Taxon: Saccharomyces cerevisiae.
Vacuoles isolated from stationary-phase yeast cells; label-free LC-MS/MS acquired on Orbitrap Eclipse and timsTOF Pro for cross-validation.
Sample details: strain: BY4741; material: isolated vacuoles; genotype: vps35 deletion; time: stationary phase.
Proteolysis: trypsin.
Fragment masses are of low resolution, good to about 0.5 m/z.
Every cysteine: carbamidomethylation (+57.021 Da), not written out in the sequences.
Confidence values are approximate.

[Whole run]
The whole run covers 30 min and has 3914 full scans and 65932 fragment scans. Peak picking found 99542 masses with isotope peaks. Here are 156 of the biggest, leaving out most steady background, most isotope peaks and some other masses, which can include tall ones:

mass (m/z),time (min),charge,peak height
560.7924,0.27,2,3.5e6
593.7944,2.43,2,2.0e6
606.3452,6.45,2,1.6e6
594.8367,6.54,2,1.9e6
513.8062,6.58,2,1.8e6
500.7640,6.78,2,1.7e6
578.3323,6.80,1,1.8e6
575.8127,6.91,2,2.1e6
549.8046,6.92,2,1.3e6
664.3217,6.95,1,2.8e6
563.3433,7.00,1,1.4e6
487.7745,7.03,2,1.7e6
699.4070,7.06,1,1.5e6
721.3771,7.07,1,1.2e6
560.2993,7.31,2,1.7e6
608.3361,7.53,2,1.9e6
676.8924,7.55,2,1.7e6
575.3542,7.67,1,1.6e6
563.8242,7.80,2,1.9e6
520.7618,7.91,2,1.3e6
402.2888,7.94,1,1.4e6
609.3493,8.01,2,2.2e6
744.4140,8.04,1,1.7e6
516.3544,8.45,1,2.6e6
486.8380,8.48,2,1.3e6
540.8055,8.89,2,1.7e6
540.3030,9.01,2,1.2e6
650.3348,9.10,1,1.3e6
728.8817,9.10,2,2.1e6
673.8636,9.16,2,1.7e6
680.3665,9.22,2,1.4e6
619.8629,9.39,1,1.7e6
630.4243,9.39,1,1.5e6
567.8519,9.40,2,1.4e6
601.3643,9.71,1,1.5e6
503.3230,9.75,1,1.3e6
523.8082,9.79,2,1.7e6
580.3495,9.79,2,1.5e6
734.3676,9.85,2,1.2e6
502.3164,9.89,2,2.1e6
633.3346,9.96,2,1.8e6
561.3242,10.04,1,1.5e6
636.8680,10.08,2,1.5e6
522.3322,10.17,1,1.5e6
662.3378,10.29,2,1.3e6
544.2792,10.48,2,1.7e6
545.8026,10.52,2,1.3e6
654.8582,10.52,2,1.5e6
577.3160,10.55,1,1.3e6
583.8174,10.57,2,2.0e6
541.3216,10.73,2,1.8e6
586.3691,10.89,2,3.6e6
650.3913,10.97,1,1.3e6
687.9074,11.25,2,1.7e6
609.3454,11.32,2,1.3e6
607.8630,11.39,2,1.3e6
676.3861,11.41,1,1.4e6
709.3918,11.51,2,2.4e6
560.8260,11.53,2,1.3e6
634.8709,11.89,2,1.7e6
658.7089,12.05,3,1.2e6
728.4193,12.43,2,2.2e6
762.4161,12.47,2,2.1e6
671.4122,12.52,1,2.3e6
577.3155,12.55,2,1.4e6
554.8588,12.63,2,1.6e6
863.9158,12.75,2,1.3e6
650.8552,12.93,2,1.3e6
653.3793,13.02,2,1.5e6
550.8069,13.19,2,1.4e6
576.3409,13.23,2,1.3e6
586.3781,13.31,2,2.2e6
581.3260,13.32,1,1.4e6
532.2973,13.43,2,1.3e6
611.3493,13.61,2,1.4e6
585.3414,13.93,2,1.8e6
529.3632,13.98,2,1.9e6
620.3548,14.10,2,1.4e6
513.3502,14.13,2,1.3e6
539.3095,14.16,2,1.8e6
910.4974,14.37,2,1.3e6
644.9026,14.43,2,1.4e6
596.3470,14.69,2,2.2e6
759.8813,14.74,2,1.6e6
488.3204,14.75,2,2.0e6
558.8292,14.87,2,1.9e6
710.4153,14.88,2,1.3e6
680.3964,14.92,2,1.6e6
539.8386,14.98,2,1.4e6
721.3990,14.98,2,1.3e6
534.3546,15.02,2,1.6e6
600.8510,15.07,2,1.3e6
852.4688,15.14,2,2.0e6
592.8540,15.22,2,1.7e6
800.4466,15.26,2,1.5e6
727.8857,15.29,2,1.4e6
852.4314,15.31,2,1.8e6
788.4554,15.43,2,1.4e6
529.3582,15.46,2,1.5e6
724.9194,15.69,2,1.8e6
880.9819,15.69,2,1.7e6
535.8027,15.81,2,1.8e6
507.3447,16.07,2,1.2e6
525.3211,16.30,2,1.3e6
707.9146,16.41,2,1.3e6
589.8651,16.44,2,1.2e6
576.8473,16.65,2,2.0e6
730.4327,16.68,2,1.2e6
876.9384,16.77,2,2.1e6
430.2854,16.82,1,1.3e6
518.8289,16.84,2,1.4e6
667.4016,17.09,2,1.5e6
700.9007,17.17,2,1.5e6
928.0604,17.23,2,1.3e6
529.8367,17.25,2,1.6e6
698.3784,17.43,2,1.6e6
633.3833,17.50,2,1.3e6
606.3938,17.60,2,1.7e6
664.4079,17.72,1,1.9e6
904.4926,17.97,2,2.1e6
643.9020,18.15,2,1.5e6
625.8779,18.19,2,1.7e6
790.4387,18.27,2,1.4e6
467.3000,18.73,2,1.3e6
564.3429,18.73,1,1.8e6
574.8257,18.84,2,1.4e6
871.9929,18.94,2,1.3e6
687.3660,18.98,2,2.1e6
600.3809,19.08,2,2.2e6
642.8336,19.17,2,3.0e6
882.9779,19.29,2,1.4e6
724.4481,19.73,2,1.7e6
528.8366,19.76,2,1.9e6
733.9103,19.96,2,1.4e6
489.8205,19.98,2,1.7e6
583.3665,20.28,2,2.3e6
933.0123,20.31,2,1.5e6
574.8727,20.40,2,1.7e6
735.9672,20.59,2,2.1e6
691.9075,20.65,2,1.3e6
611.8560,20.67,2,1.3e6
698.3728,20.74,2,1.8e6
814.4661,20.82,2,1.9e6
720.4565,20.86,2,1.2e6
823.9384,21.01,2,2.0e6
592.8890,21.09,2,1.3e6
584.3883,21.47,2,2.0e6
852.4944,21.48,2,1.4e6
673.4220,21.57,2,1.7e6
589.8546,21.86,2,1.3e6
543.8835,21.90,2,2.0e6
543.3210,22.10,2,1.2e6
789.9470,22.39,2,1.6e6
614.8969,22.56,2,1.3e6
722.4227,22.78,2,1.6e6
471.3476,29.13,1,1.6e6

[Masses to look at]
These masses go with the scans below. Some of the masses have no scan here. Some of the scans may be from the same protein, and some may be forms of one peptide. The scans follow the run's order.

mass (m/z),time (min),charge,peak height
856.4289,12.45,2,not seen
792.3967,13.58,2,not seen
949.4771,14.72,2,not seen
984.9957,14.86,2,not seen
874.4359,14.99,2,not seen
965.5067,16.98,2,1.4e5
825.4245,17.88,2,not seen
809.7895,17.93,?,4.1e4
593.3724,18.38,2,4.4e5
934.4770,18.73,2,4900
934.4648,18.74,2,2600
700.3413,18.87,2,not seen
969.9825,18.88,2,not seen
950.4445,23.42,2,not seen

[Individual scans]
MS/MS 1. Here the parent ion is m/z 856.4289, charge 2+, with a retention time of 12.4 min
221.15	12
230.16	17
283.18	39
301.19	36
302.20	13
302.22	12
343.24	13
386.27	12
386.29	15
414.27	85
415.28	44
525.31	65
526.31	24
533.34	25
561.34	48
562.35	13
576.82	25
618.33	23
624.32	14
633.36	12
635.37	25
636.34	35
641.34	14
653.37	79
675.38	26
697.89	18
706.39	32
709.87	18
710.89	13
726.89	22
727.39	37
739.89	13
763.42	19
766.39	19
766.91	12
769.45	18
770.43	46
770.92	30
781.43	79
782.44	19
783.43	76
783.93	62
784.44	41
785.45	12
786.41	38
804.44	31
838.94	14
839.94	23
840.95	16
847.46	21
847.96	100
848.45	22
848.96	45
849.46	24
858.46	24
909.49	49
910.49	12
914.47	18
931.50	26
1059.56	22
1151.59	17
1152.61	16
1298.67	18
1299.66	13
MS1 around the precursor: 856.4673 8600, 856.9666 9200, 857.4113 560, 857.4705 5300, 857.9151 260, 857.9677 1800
Peptide call: ATQLFNQQQQHQLQ (high, 99%)
Protein: Low-affinity phosphate transporter PHO91 (PHO91, P27514)
Annotated peaks:
221.15	12	n/a
230.16	17	n/a
283.18	39	b3-H2O
301.19	36	b3
302.20	13	n/a
302.22	12	n/a
343.24	13	n/a
386.27	12	n/a
386.29	15	a4
414.27	85	b4
415.28	44	n/a
525.31	65	y4
526.31	24	y4 isotope
533.34	25	a5
561.34	48	b5
562.35	13	b5 isotope
576.82	25	n/a
618.33	23	n/a
624.32	14	n/a
633.36	12	n/a
635.37	25	y5-H2O
636.34	35	y5-NH3
641.34	14	n/a
653.37	79	y5
675.38	26	b6
697.89	18	n/a
706.39	32	y11++
709.87	18	n/a
710.89	13	n/a
726.89	22	b12++
727.39	37	n/a
739.89	13	n/a
763.42	19	y6-H2O
766.39	19	n/a
766.91	12	n/a
769.45	18	n/a
770.43	46	y12++
770.92	30	n/a
781.43	79	y6
782.44	19	y6 isotope
783.43	76	b13++
783.93	62	n/a
784.44	41	n/a
785.45	12	n/a
786.41	38	b7-NH3
804.44	31	n/a
838.94	14	n/a
839.94	23	n/a
840.95	16	n/a
847.46	21	p-H2O++
847.96	100	n/a
848.45	22	n/a
848.96	45	n/a
849.46	24	n/a
858.46	24	n/a
909.49	49	y7
910.49	12	y7 isotope
914.47	18	b8-NH3
931.50	26	b8
1059.56	22	b9
1151.59	17	y9
1152.61	16	y9 isotope
1298.67	18	y10
1299.66	13	y10 isotope

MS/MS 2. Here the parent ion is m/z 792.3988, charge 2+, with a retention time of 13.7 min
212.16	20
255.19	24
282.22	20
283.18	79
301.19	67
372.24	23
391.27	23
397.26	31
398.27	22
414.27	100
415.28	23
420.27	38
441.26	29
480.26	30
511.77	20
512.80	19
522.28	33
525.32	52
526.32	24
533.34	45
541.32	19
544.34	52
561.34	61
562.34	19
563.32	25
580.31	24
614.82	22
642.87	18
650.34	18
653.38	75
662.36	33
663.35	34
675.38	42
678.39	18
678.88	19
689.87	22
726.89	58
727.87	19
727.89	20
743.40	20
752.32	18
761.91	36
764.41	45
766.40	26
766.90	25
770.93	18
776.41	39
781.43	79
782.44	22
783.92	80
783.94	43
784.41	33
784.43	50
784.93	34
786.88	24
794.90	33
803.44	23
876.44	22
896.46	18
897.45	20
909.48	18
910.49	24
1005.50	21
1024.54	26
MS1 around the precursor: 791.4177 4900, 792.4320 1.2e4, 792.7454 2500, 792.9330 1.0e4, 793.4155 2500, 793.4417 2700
Compared with scan 1, the neutral mass is about 128.06 Da lighter. The peaks in common include scan 1's b3, b4, b5, b6 and b12++. Shifted by that mass: scan 1's b8 to 803.44 (b7 here), y4 to 397.26 (y3 here), y5 to 525.32 (y4 here), y6 to 653.38 (y5 here), y7 to 781.43 (y6 here).
Peptide call: ATQLFNQQQQHQL (high, 99%)
Protein: Low-affinity phosphate transporter PHO91 (PHO91, P27514)
Annotated peaks:
212.16	20	n/a
255.19	24	n/a
282.22	20	n/a
283.18	79	b3-H2O
301.19	67	b3
372.24	23	n/a
391.27	23	y6++
397.26	31	y3
398.27	22	n/a
414.27	100	b4
415.28	23	b4 isotope
420.27	38	n/a
441.26	29	n/a
480.26	30	n/a
511.77	20	n/a
512.80	19	n/a
522.28	33	n/a
525.32	52	y4
526.32	24	y4 isotope
533.34	45	a5
541.32	19	n/a
544.34	52	b5-NH3
561.34	61	b5
562.34	19	b5 isotope
563.32	25	n/a
580.31	24	n/a
614.82	22	n/a
642.87	18	n/a
650.34	18	n/a
653.38	75	y5
662.36	33	n/a
663.35	34	n/a
675.38	42	b6
678.39	18	n/a
678.88	19	n/a
689.87	22	n/a
726.89	58	b12++
727.87	19	n/a
727.89	20	n/a
743.40	20	n/a
752.32	18	n/a
761.91	36	n/a
764.41	45	n/a
766.40	26	n/a
766.90	25	n/a
770.93	18	n/a
776.41	39	n/a
781.43	79	y6
782.44	22	y6 isotope
783.92	80	n/a
783.94	43	n/a
784.41	33	n/a
784.43	50	n/a
784.93	34	n/a
786.88	24	n/a
794.90	33	n/a
803.44	23	b7
876.44	22	n/a
896.46	18	n/a
897.45	20	n/a
909.48	18	y7
910.49	24	n/a
1005.50	21	n/a
1024.54	26	n/a

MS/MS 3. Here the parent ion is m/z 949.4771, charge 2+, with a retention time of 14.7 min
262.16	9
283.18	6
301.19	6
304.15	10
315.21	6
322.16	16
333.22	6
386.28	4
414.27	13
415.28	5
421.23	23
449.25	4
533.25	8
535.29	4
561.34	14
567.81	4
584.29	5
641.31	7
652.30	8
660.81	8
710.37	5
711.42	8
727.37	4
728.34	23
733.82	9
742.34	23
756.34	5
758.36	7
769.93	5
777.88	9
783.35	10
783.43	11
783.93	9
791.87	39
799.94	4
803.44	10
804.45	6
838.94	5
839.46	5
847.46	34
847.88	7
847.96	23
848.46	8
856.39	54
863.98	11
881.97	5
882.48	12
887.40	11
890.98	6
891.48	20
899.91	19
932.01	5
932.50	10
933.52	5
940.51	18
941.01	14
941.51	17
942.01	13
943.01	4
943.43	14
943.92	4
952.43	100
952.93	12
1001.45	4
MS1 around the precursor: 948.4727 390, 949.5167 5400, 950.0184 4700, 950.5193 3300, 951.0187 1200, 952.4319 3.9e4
Against scan 1, the neutral mass is about 186.10 Da heavier. Shared peaks include scan 1's b3, b4, b5 and b13++. Moved by the same mass: scan 1's y4 to 711.42 (y6 here), y5 to 839.46 (y7 here).
Peptide call: ATQLFNQQQQHQLQSV (high, 99%)
Protein: Low-affinity phosphate transporter PHO91 (PHO91, P27514)
Annotated peaks:
262.16	9	n/a
283.18	6	b3-H2O
301.19	6	b3
304.15	10	n/a
315.21	6	y3-H2O
322.16	16	n/a
333.22	6	y3
386.28	4	a4
414.27	13	b4
415.28	5	n/a
421.23	23	n/a
449.25	4	n/a
533.25	8	a5
535.29	4	n/a
561.34	14	b5
567.81	4	n/a
584.29	5	n/a
641.31	7	n/a
652.30	8	n/a
660.81	8	n/a
710.37	5	n/a
711.42	8	y6
727.37	4	n/a
728.34	23	n/a
733.82	9	n/a
742.34	23	n/a
756.34	5	n/a
758.36	7	n/a
769.93	5	n/a
777.88	9	n/a
783.35	10	n/a
783.43	11	b13++
783.93	9	n/a
791.87	39	n/a
799.94	4	n/a
803.44	10	b7
804.45	6	b7 isotope
838.94	5	n/a
839.46	5	y7
847.46	34	b14++
847.88	7	n/a
847.96	23	n/a
848.46	8	n/a
856.39	54	n/a
863.98	11	n/a
881.97	5	n/a
882.48	12	n/a
887.40	11	n/a
890.98	6	n/a
891.48	20	n/a
899.91	19	n/a
932.01	5	n/a
932.50	10	n/a
933.52	5	n/a
940.51	18	p-H2O++
941.01	14	n/a
941.51	17	n/a
942.01	13	n/a
943.01	4	n/a
943.43	14	n/a
943.92	4	n/a
952.43	100	n/a
952.93	12	n/a
1001.45	4	n/a

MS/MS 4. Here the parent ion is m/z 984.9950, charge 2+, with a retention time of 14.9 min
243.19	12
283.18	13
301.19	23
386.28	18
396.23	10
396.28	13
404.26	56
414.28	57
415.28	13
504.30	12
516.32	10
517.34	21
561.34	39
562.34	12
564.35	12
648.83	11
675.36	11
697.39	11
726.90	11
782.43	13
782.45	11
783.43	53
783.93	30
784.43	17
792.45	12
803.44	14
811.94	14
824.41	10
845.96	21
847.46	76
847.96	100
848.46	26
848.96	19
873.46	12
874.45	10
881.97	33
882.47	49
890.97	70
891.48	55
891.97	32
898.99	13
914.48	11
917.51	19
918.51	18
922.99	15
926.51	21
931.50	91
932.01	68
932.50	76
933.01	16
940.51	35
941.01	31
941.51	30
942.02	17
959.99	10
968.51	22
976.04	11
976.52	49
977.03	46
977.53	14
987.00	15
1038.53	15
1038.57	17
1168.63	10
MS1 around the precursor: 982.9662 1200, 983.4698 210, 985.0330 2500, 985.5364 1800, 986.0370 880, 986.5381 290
Relative to scan 3, the neutral mass is about 71.04 Da heavier. Recurring here: that scan's b3, b4, b5, b7, b13++ and b14++. Moved by the same mass: that scan's y3 to 404.26 (y4 here), y6 to 782.43 (y7 here).
Peptide call: ATQLFNQQQQHQLQSVA (high, 99%)
Protein: Low-affinity phosphate transporter PHO91 (PHO91, P27514)
Annotated peaks:
243.19	12	n/a
283.18	13	b3-H2O
301.19	23	b3
386.28	18	a4 or y4-H2O
396.23	10	n/a
396.28	13	b4-H2O
404.26	56	y4
414.28	57	b4
415.28	13	b4 isotope
504.30	12	n/a
516.32	10	n/a
517.34	21	y5
561.34	39	b5
562.34	12	b5 isotope
564.35	12	n/a
648.83	11	n/a
675.36	11	b6
697.39	11	n/a
726.90	11	n/a
782.43	13	y7
782.45	11	n/a
783.43	53	b13++
783.93	30	n/a
784.43	17	n/a
792.45	12	n/a
803.44	14	b7
811.94	14	n/a
824.41	10	n/a
845.96	21	n/a
847.46	76	b14++
847.96	100	n/a
848.46	26	n/a
848.96	19	n/a
873.46	12	n/a
874.45	10	n/a
881.97	33	n/a
882.47	49	n/a
890.97	70	b15++
891.48	55	n/a
891.97	32	n/a
898.99	13	y15++
914.48	11	b8-NH3
917.51	19	n/a
918.51	18	n/a
922.99	15	n/a
926.51	21	n/a
931.50	91	b8
932.01	68	n/a
932.50	76	n/a
933.01	16	n/a
940.51	35	b16++ or y16-H2O++
941.01	31	n/a
941.51	30	n/a
942.02	17	n/a
959.99	10	n/a
968.51	22	n/a
976.04	11	p-H2O++
976.52	49	n/a
977.03	46	n/a
977.53	14	n/a
987.00	15	n/a
1038.53	15	n/a
1038.57	17	y9
1168.63	10	n/a

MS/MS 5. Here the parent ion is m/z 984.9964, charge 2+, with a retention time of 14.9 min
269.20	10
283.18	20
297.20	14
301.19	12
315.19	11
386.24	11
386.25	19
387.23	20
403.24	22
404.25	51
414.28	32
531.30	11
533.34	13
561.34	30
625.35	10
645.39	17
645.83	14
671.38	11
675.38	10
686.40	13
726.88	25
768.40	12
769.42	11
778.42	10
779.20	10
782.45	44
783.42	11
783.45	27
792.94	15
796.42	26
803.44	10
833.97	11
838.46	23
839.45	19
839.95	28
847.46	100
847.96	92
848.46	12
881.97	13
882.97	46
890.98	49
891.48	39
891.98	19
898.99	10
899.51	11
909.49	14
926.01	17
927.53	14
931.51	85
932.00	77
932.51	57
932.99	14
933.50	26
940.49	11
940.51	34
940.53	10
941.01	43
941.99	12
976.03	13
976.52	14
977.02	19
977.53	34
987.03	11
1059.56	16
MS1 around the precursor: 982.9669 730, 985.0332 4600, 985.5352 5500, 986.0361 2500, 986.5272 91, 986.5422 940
Same precursor as scan 4 and at about the same time. Shared peaks include that scan's b6, b7, b8, b14++, b15++, y4, y7 and y15++.
Peptide call: ATQLFNQQQQHQLQSVA (high, 99%)
Protein: Low-affinity phosphate transporter PHO91 (PHO91, P27514)
Annotated peaks:
269.20	10	n/a
283.18	20	b3-H2O
297.20	14	n/a
301.19	12	b3
315.19	11	n/a
386.24	11	a4 or y4-H2O
386.25	19	n/a
387.23	20	y4-NH3
403.24	22	n/a
404.25	51	y4
414.28	32	b4
531.30	11	n/a
533.34	13	a5
561.34	30	b5
625.35	10	n/a
645.39	17	y6
645.83	14	n/a
671.38	11	n/a
675.38	10	b6
686.40	13	n/a
726.88	25	n/a
768.40	12	n/a
769.42	11	n/a
778.42	10	y13++
779.20	10	n/a
782.45	44	y7
783.42	11	y7 isotope
783.45	27	n/a
792.94	15	n/a
796.42	26	n/a
803.44	10	b7
833.97	11	n/a
838.46	23	n/a
839.45	19	n/a
839.95	28	n/a
847.46	100	b14++
847.96	92	n/a
848.46	12	n/a
881.97	13	n/a
882.97	46	n/a
890.98	49	b15++
891.48	39	n/a
891.98	19	n/a
898.99	10	y15++
899.51	11	n/a
909.49	14	n/a
926.01	17	n/a
927.53	14	n/a
931.51	85	b8
932.00	77	n/a
932.51	57	n/a
932.99	14	n/a
933.50	26	n/a
940.49	11	n/a
940.51	34	b16++ or y16-H2O++
940.53	10	n/a
941.01	43	n/a
941.99	12	n/a
976.03	13	p-H2O++
976.52	14	n/a
977.02	19	n/a
977.53	34	n/a
987.03	11	n/a
1059.56	16	b9

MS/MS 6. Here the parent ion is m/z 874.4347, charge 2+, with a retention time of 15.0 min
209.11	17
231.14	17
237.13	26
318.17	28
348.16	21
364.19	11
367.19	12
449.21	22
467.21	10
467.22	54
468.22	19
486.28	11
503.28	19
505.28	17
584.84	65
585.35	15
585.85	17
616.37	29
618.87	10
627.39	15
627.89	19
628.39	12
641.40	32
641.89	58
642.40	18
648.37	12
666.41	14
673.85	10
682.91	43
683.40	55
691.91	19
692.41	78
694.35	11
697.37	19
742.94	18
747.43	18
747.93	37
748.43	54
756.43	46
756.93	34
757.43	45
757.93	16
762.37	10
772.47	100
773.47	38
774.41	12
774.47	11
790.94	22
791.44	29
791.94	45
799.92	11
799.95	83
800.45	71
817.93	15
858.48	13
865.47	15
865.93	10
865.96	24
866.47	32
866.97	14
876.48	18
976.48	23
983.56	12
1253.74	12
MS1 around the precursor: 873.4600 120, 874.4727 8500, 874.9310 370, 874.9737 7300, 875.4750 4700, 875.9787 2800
Peptide call: LSSSQLRPNANITESM (high, 99%)
Protein: Low-affinity phosphate transporter PHO91 (PHO91, P27514)
Annotated peaks:
209.11	17	n/a
231.14	17	n/a
237.13	26	y2
318.17	28	n/a
348.16	21	y3-H2O
364.19	11	n/a
367.19	12	n/a
449.21	22	y4-H2O
467.21	10	n/a
467.22	54	y4
468.22	19	y4 isotope
486.28	11	b5-NH3
503.28	19	b5
505.28	17	n/a
584.84	65	b11++
585.35	15	n/a
585.85	17	n/a
616.37	29	b6
618.87	10	n/a
627.39	15	n/a
627.89	19	n/a
628.39	12	n/a
641.40	32	b12++
641.89	58	n/a
642.40	18	n/a
648.37	12	n/a
666.41	14	n/a
673.85	10	n/a
682.91	43	n/a
683.40	55	n/a
691.91	19	b13++
692.41	78	n/a
694.35	11	y6
697.37	19	n/a
742.94	18	n/a
747.43	18	n/a
747.93	37	n/a
748.43	54	n/a
756.43	46	b14++
756.93	34	n/a
757.43	45	n/a
757.93	16	n/a
762.37	10	n/a
772.47	100	b7
773.47	38	b7 isotope
774.41	12	n/a
774.47	11	n/a
790.94	22	n/a
791.44	29	n/a
791.94	45	n/a
799.92	11	n/a
799.95	83	b15++
800.45	71	n/a
817.93	15	y15++
858.48	13	n/a
865.47	15	p-H2O++
865.93	10	n/a
865.96	24	n/a
866.47	32	n/a
866.97	14	n/a
876.48	18	n/a
976.48	23	y9
983.56	12	b9
1253.74	12	a12

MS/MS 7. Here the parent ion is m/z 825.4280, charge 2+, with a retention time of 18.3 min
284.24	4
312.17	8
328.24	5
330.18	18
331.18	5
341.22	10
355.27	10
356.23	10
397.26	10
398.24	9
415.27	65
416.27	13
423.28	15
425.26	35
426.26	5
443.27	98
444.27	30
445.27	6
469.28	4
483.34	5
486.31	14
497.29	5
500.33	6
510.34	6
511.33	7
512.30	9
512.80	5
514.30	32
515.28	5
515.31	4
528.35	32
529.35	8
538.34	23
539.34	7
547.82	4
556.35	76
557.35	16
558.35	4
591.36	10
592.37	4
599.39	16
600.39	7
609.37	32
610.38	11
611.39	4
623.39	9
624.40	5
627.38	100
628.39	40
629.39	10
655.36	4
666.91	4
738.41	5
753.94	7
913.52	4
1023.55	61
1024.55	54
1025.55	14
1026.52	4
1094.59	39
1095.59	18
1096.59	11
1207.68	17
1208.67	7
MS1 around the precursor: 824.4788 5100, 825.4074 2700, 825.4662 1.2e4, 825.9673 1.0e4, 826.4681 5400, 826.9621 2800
Peptide call: SGGAGIIAPSTDSLTFR (fairly high, 90%)
Protein: Low-affinity phosphate transporter PHO91 (PHO91, P27514)
Annotated peaks:
284.24	4	n/a
312.17	8	b5-H2O
328.24	5	n/a
330.18	18	b5
331.18	5	n/a
341.22	10	n/a
355.27	10	n/a
356.23	10	n/a
397.26	10	n/a
398.24	9	n/a
415.27	65	a6
416.27	13	n/a
423.28	15	y3
425.26	35	b6-H2O
426.26	5	n/a
443.27	98	b6
444.27	30	b6 isotope
445.27	6	n/a
469.28	4	n/a
483.34	5	n/a
486.31	14	n/a
497.29	5	n/a
500.33	6	n/a
510.34	6	n/a
511.33	7	n/a
512.30	9	y9++
512.80	5	n/a
514.30	32	n/a
515.28	5	n/a
515.31	4	n/a
528.35	32	a7
529.35	8	n/a
538.34	23	b7-H2O
539.34	7	b7-H2O isotope
547.82	4	y10++
556.35	76	b7
557.35	16	b7 isotope
558.35	4	n/a
591.36	10	n/a
592.37	4	n/a
599.39	16	a8
600.39	7	n/a
609.37	32	b8-H2O
610.38	11	b8-H2O isotope
611.39	4	n/a
623.39	9	y5
624.40	5	y5 isotope
627.38	100	b8
628.39	40	b8 isotope
629.39	10	n/a
655.36	4	n/a
666.91	4	n/a
738.41	5	y6
753.94	7	n/a
913.52	4	n/a
1023.55	61	y9
1024.55	54	n/a
1025.55	14	n/a
1026.52	4	n/a
1094.59	39	y10
1095.59	18	y10 isotope
1096.59	11	n/a
1207.68	17	y11
1208.67	7	y11 isotope

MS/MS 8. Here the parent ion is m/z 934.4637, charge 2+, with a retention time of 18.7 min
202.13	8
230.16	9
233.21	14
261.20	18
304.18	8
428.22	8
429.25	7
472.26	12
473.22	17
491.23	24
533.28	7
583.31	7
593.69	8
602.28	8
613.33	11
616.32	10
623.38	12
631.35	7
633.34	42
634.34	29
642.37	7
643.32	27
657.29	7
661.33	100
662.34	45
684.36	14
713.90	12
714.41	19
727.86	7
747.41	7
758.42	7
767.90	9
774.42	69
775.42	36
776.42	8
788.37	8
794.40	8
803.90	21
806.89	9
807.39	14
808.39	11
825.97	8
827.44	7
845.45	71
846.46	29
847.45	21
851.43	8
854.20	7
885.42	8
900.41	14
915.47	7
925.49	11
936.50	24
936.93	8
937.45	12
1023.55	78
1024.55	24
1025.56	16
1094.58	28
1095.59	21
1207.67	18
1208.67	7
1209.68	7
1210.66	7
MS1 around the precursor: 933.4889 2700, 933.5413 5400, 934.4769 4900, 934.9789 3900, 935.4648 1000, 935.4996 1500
Against scan 7, the neutral mass is about 218.07 Da heavier. Recurring here: scan 7's y5, y9, y10 and y11. Shifted by that mass: that scan's b6 to 661.33 (b8 here), b7 to 774.42 (b9 here), b8 to 845.45 (b10 here).
Peptide call: MSSGGAGIIAPSTDSLTFR (fairly high, 90%)
Protein: Low-affinity phosphate transporter PHO91 (PHO91, P27514)
Annotated peaks:
202.13	8	n/a
230.16	9	n/a
233.21	14	n/a
261.20	18	n/a
304.18	8	y2-H2O
428.22	8	n/a
429.25	7	n/a
472.26	12	n/a
473.22	17	b6-H2O
491.23	24	b6
533.28	7	n/a
583.31	7	n/a
593.69	8	n/a
602.28	8	n/a
613.33	11	n/a
616.32	10	n/a
623.38	12	y5
631.35	7	n/a
633.34	42	a8
634.34	29	n/a
642.37	7	n/a
643.32	27	b8-H2O
657.29	7	n/a
661.33	100	b8
662.34	45	b8 isotope
684.36	14	n/a
713.90	12	n/a
714.41	19	n/a
727.86	7	n/a
747.41	7	n/a
758.42	7	n/a
767.90	9	n/a
774.42	69	b9
775.42	36	b9 isotope
776.42	8	n/a
788.37	8	n/a
794.40	8	n/a
803.90	21	n/a
806.89	9	n/a
807.39	14	n/a
808.39	11	n/a
825.97	8	n/a
827.44	7	b10-H2O
845.45	71	b10
846.46	29	b10 isotope
847.45	21	n/a
851.43	8	n/a
854.20	7	n/a
885.42	8	n/a
900.41	14	n/a
915.47	7	n/a
925.49	11	p-H2O++
936.50	24	n/a
936.93	8	n/a
937.45	12	n/a
1023.55	78	y9
1024.55	24	y9 isotope
1025.56	16	n/a
1094.58	28	y10
1095.59	21	y10 isotope
1207.67	18	y11
1208.67	7	y11 isotope
1209.68	7	n/a
1210.66	7	n/a

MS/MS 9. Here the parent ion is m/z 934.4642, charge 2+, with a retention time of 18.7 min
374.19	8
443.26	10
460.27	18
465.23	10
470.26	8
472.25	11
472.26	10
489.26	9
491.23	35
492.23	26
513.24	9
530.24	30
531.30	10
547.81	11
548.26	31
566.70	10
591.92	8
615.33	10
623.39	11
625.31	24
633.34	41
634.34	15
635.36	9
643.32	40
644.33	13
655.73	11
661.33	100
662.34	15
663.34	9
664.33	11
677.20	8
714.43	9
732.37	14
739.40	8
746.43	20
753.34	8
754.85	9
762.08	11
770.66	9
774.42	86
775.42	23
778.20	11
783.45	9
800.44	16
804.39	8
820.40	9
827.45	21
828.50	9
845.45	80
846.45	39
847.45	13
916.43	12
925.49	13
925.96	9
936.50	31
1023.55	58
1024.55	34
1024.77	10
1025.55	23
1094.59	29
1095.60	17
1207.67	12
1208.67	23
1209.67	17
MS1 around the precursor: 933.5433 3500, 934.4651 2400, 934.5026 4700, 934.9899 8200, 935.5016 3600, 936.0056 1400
The same precursor as scan 8 and at about the same time. Recurring here: that scan's b6, b8, b9, b10, y5, y9, y10 and y11.
Peptide call: MSSGGAGIIAPSTDSLTFR (fairly high, 90%)
Protein: Low-affinity phosphate transporter PHO91 (PHO91, P27514)
Annotated peaks:
374.19	8	n/a
443.26	10	n/a
460.27	18	n/a
465.23	10	n/a
470.26	8	n/a
472.25	11	n/a
472.26	10	n/a
489.26	9	n/a
491.23	35	b6
492.23	26	n/a
513.24	9	n/a
530.24	30	b7-H2O
531.30	10	b7-H2O isotope
547.81	11	y10++
548.26	31	b7
566.70	10	n/a
591.92	8	n/a
615.33	10	n/a
623.39	11	y5
625.31	24	n/a
633.34	41	a8
634.34	15	n/a
635.36	9	n/a
643.32	40	b8-H2O
644.33	13	b8-H2O isotope
655.73	11	n/a
661.33	100	b8
662.34	15	b8 isotope
663.34	9	n/a
664.33	11	n/a
677.20	8	n/a
714.43	9	n/a
732.37	14	n/a
739.40	8	n/a
746.43	20	a9
753.34	8	n/a
754.85	9	n/a
762.08	11	n/a
770.66	9	n/a
774.42	86	b9
775.42	23	b9 isotope
778.20	11	n/a
783.45	9	n/a
800.44	16	n/a
804.39	8	n/a
820.40	9	n/a
827.45	21	b10-H2O
828.50	9	b10-H2O isotope
845.45	80	b10
846.45	39	b10 isotope
847.45	13	n/a
916.43	12	n/a
925.49	13	p-H2O++
925.96	9	n/a
936.50	31	n/a
1023.55	58	y9
1024.55	34	y9 isotope
1024.77	10	n/a
1025.55	23	n/a
1094.59	29	y10
1095.60	17	y10 isotope
1207.67	12	y11
1208.67	23	n/a
1209.67	17	n/a

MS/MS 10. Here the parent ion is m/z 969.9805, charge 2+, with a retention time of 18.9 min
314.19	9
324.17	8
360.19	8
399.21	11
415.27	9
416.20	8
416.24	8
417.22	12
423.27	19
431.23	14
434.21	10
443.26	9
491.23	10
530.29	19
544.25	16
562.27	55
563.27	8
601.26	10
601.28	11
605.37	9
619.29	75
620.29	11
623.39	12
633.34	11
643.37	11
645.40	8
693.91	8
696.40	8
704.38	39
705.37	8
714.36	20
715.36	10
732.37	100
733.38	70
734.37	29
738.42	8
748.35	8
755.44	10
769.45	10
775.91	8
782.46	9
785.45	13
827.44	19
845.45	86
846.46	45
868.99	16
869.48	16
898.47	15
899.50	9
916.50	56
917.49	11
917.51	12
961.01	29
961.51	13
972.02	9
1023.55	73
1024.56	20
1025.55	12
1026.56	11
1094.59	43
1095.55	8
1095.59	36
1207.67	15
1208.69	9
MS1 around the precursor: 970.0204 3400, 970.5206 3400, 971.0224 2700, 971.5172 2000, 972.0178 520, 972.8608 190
Relative to scan 9, this peptide measures about 71.03 Da heavier. The peaks in common include scan 9's y5, y9, y10 and y11. Shifted by that mass: that scan's b6 to 562.27 (b7 here), b7 to 619.29 (b8 here), b8 to 732.37 (b9 here), b9 to 845.45 (b10 here), b10 to 916.50 (b11 here).
Peptide call: AMSSGGAGIIAPSTDSLTFR (high, 99%)
Protein: Low-affinity phosphate transporter PHO91 (PHO91, P27514)
Annotated peaks:
314.19	9	n/a
324.17	8	n/a
360.19	8	n/a
399.21	11	n/a
415.27	9	n/a
416.20	8	n/a
416.24	8	n/a
417.22	12	n/a
423.27	19	y3
431.23	14	n/a
434.21	10	b5
443.26	9	n/a
491.23	10	b6
530.29	19	n/a
544.25	16	b7-H2O
562.27	55	b7
563.27	8	b7 isotope
601.26	10	n/a
601.28	11	b8-H2O
605.37	9	y5-H2O
619.29	75	b8
620.29	11	b8 isotope
623.39	12	y5
633.34	11	n/a
643.37	11	n/a
645.40	8	n/a
693.91	8	n/a
696.40	8	n/a
704.38	39	a9
705.37	8	n/a
714.36	20	b9-H2O
715.36	10	b9-H2O isotope
732.37	100	b9
733.38	70	n/a
734.37	29	n/a
738.42	8	y6
748.35	8	n/a
755.44	10	n/a
769.45	10	n/a
775.91	8	n/a
782.46	9	n/a
785.45	13	n/a
827.44	19	b10-H2O
845.45	86	b10
846.46	45	b10 isotope
868.99	16	y18++
869.48	16	n/a
898.47	15	b11-H2O
899.50	9	b11-H2O isotope
916.50	56	b11
917.49	11	b11 isotope
917.51	12	n/a
961.01	29	p-H2O++
961.51	13	n/a
972.02	9	n/a
1023.55	73	y9
1024.56	20	y9 isotope
1025.55	12	n/a
1026.56	11	n/a
1094.59	43	y10
1095.55	8	y10 isotope
1095.59	36	n/a
1207.67	15	y11
1208.69	9	y11 isotope

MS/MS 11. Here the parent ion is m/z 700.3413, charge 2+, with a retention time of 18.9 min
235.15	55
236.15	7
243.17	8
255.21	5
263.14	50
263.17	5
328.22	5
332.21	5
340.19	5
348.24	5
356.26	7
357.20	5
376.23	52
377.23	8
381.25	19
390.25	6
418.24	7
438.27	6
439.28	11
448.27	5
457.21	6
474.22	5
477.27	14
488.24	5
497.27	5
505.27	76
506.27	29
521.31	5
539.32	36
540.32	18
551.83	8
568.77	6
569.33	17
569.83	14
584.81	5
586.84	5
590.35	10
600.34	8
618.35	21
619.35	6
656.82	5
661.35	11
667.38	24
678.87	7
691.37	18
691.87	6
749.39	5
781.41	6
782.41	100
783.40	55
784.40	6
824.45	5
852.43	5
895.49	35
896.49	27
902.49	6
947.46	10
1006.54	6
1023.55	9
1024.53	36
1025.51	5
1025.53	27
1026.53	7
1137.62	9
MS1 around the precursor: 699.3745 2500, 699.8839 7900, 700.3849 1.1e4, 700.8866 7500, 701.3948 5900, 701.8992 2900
Peptide call: DFIELN(deam)QTGFSK (high, 98%)
Protein: Low-affinity phosphate transporter PHO91 (PHO91, P27514)
Annotated peaks:
235.15	55	a2
236.15	7	n/a
243.17	8	n/a
255.21	5	n/a
263.14	50	b2
263.17	5	n/a
328.22	5	n/a
332.21	5	n/a
340.19	5	n/a
348.24	5	a3
356.26	7	n/a
357.20	5	n/a
376.23	52	b3
377.23	8	b3 isotope
381.25	19	y3
390.25	6	n/a
418.24	7	n/a
438.27	6	y4
439.28	11	y8-H2O++
448.27	5	y8++
457.21	6	n/a
474.22	5	n/a
477.27	14	a4
488.24	5	n/a
497.27	5	n/a
505.27	76	b4
506.27	29	b4 isotope
521.31	5	y5-H2O
539.32	36	y5
540.32	18	n/a
551.83	8	n/a
568.77	6	n/a
569.33	17	y10++
569.83	14	n/a
584.81	5	n/a
586.84	5	n/a
590.35	10	a5
600.34	8	b5-H2O
618.35	21	b5
619.35	6	b5 isotope
656.82	5	n/a
661.35	11	n/a
667.38	24	y6
678.87	7	n/a
691.37	18	p-H2O++
691.87	6	n/a
749.39	5	n/a
781.41	6	n/a
782.41	100	y7
783.40	55	y7 isotope
784.40	6	n/a
824.45	5	n/a
852.43	5	n/a
895.49	35	y8
896.49	27	n/a
902.49	6	n/a
947.46	10	n/a
1006.54	6	y9-H2O
1023.55	9	n/a
1024.53	36	y9
1025.51	5	y9 isotope
1025.53	27	n/a
1026.53	7	n/a
1137.62	9	y10

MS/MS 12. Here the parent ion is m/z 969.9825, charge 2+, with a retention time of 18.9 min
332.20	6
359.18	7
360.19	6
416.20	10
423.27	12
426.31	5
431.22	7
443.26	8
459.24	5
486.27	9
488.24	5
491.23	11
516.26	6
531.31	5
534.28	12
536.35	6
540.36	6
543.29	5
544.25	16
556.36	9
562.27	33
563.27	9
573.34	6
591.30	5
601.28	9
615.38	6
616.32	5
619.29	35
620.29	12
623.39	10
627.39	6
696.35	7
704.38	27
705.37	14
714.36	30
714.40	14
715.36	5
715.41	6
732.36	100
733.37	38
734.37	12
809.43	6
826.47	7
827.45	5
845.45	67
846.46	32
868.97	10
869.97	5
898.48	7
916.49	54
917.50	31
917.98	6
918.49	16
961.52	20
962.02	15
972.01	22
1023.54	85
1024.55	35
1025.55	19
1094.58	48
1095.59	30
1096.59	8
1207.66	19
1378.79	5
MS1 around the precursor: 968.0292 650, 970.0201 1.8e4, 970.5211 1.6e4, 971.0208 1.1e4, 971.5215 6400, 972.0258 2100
The same precursor as scan 10 and at about the same time. Recurring here: scan 10's b10, b11, y3, y5, y9, y10, y11 and y18++.
Peptide call: AMSSGGAGIIAPSTDSLTFR (high, 99%)
Protein: Low-affinity phosphate transporter PHO91 (PHO91, P27514)
Annotated peaks:
332.20	6	n/a
359.18	7	b4-H2O
360.19	6	n/a
416.20	10	b5-H2O
423.27	12	y3
426.31	5	n/a
431.22	7	n/a
443.26	8	n/a
459.24	5	n/a
486.27	9	n/a
488.24	5	n/a
491.23	11	b6
516.26	6	n/a
531.31	5	n/a
534.28	12	a7
536.35	6	y4
540.36	6	n/a
543.29	5	n/a
544.25	16	b7-H2O
556.36	9	n/a
562.27	33	b7
563.27	9	b7 isotope
573.34	6	n/a
591.30	5	a8
601.28	9	b8-H2O
615.38	6	n/a
616.32	5	n/a
619.29	35	b8
620.29	12	b8 isotope
623.39	10	y5
627.39	6	n/a
696.35	7	n/a
704.38	27	a9
705.37	14	n/a
714.36	30	b9-H2O
714.40	14	n/a
715.36	5	n/a
715.41	6	n/a
732.36	100	b9
733.37	38	b9 isotope
734.37	12	n/a
809.43	6	n/a
826.47	7	n/a
827.45	5	n/a
845.45	67	b10
846.46	32	b10 isotope
868.97	10	y18++
869.97	5	n/a
898.48	7	b11-H2O
916.49	54	b11
917.50	31	b11 isotope
917.98	6	n/a
918.49	16	n/a
961.52	20	n/a
962.02	15	n/a
972.01	22	n/a
1023.54	85	y9
1024.55	35	y9 isotope
1025.55	19	n/a
1094.58	48	y10
1095.59	30	y10 isotope
1096.59	8	n/a
1207.66	19	y11
1378.79	5	n/a

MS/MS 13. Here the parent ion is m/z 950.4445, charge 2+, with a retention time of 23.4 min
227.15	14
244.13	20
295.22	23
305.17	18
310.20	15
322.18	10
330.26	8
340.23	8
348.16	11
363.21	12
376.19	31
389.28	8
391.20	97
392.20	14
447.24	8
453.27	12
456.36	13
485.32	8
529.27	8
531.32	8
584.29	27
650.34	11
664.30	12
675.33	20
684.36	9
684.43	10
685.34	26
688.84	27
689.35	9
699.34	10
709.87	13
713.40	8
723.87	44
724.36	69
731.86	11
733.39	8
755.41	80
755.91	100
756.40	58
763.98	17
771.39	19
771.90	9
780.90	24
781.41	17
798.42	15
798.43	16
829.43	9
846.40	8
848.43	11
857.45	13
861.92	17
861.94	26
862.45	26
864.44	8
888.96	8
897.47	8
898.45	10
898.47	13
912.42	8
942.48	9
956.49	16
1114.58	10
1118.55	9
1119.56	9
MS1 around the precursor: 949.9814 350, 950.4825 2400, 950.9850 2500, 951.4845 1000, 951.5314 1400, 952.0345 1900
Peptide call: DAGFPIEDVSAITHAPEM (high, 99%)
Protein: Bifunctional purine biosynthesis protein ADE17 (ADE17, P38009)
Annotated peaks:
227.15	14	n/a
244.13	20	b3
295.22	23	n/a
305.17	18	n/a
310.20	15	n/a
322.18	10	n/a
330.26	8	n/a
340.23	8	n/a
348.16	11	n/a
363.21	12	a4
376.19	31	y3
389.28	8	n/a
391.20	97	b4
392.20	14	b4 isotope
447.24	8	y4
453.27	12	n/a
456.36	13	n/a
485.32	8	n/a
529.27	8	n/a
531.32	8	n/a
584.29	27	y5
650.34	11	y12++
664.30	12	n/a
675.33	20	n/a
684.36	9	n/a
684.43	10	n/a
685.34	26	y6
688.84	27	n/a
689.35	9	n/a
699.34	10	n/a
709.87	13	n/a
713.40	8	n/a
723.87	44	n/a
724.36	69	n/a
731.86	11	n/a
733.39	8	n/a
755.41	80	y14++
755.91	100	n/a
756.40	58	n/a
763.98	17	n/a
771.39	19	n/a
771.90	9	n/a
780.90	24	n/a
781.41	17	n/a
798.42	15	n/a
798.43	16	y7
829.43	9	n/a
846.40	8	n/a
848.43	11	n/a
857.45	13	y16++
861.92	17	n/a
861.94	26	n/a
862.45	26	n/a
864.44	8	n/a
888.96	8	n/a
897.47	8	n/a
898.45	10	n/a
898.47	13	n/a
912.42	8	n/a
942.48	9	n/a
956.49	16	y9
1114.58	10	n/a
1118.55	9	n/a
1119.56	9	n/a

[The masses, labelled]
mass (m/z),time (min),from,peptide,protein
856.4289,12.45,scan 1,ATQLFNQQQQHQLQ,PHO91
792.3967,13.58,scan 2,ATQLFNQQQQHQL,PHO91
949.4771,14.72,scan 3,ATQLFNQQQQHQLQSV,PHO91
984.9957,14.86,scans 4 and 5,ATQLFNQQQQHQLQSVA,PHO91
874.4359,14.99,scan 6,LSSSQLRPNANITESM,PHO91
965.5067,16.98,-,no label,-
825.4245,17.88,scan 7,SGGAGIIAPSTDSLTFR,PHO91
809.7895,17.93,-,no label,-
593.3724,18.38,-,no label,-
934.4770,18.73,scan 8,MSSGGAGIIAPSTDSLTFR,PHO91
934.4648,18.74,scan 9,MSSGGAGIIAPSTDSLTFR,PHO91
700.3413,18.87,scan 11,DFIELN(deam)QTGFSK,PHO91
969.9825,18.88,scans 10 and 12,AMSSGGAGIIAPSTDSLTFR,PHO91
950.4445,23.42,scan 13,DAGFPIEDVSAITHAPEM,ADE17

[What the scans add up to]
- Scans 1, 2, 3, 4, 5, 6, 7, 8, 9, 10, 11 and 12: 9 peptides of Low-affinity phosphate transporter PHO91 (PHO91, P27514). These scans cover residues 115-131, 226-237 and 374-409 of its 894 residues.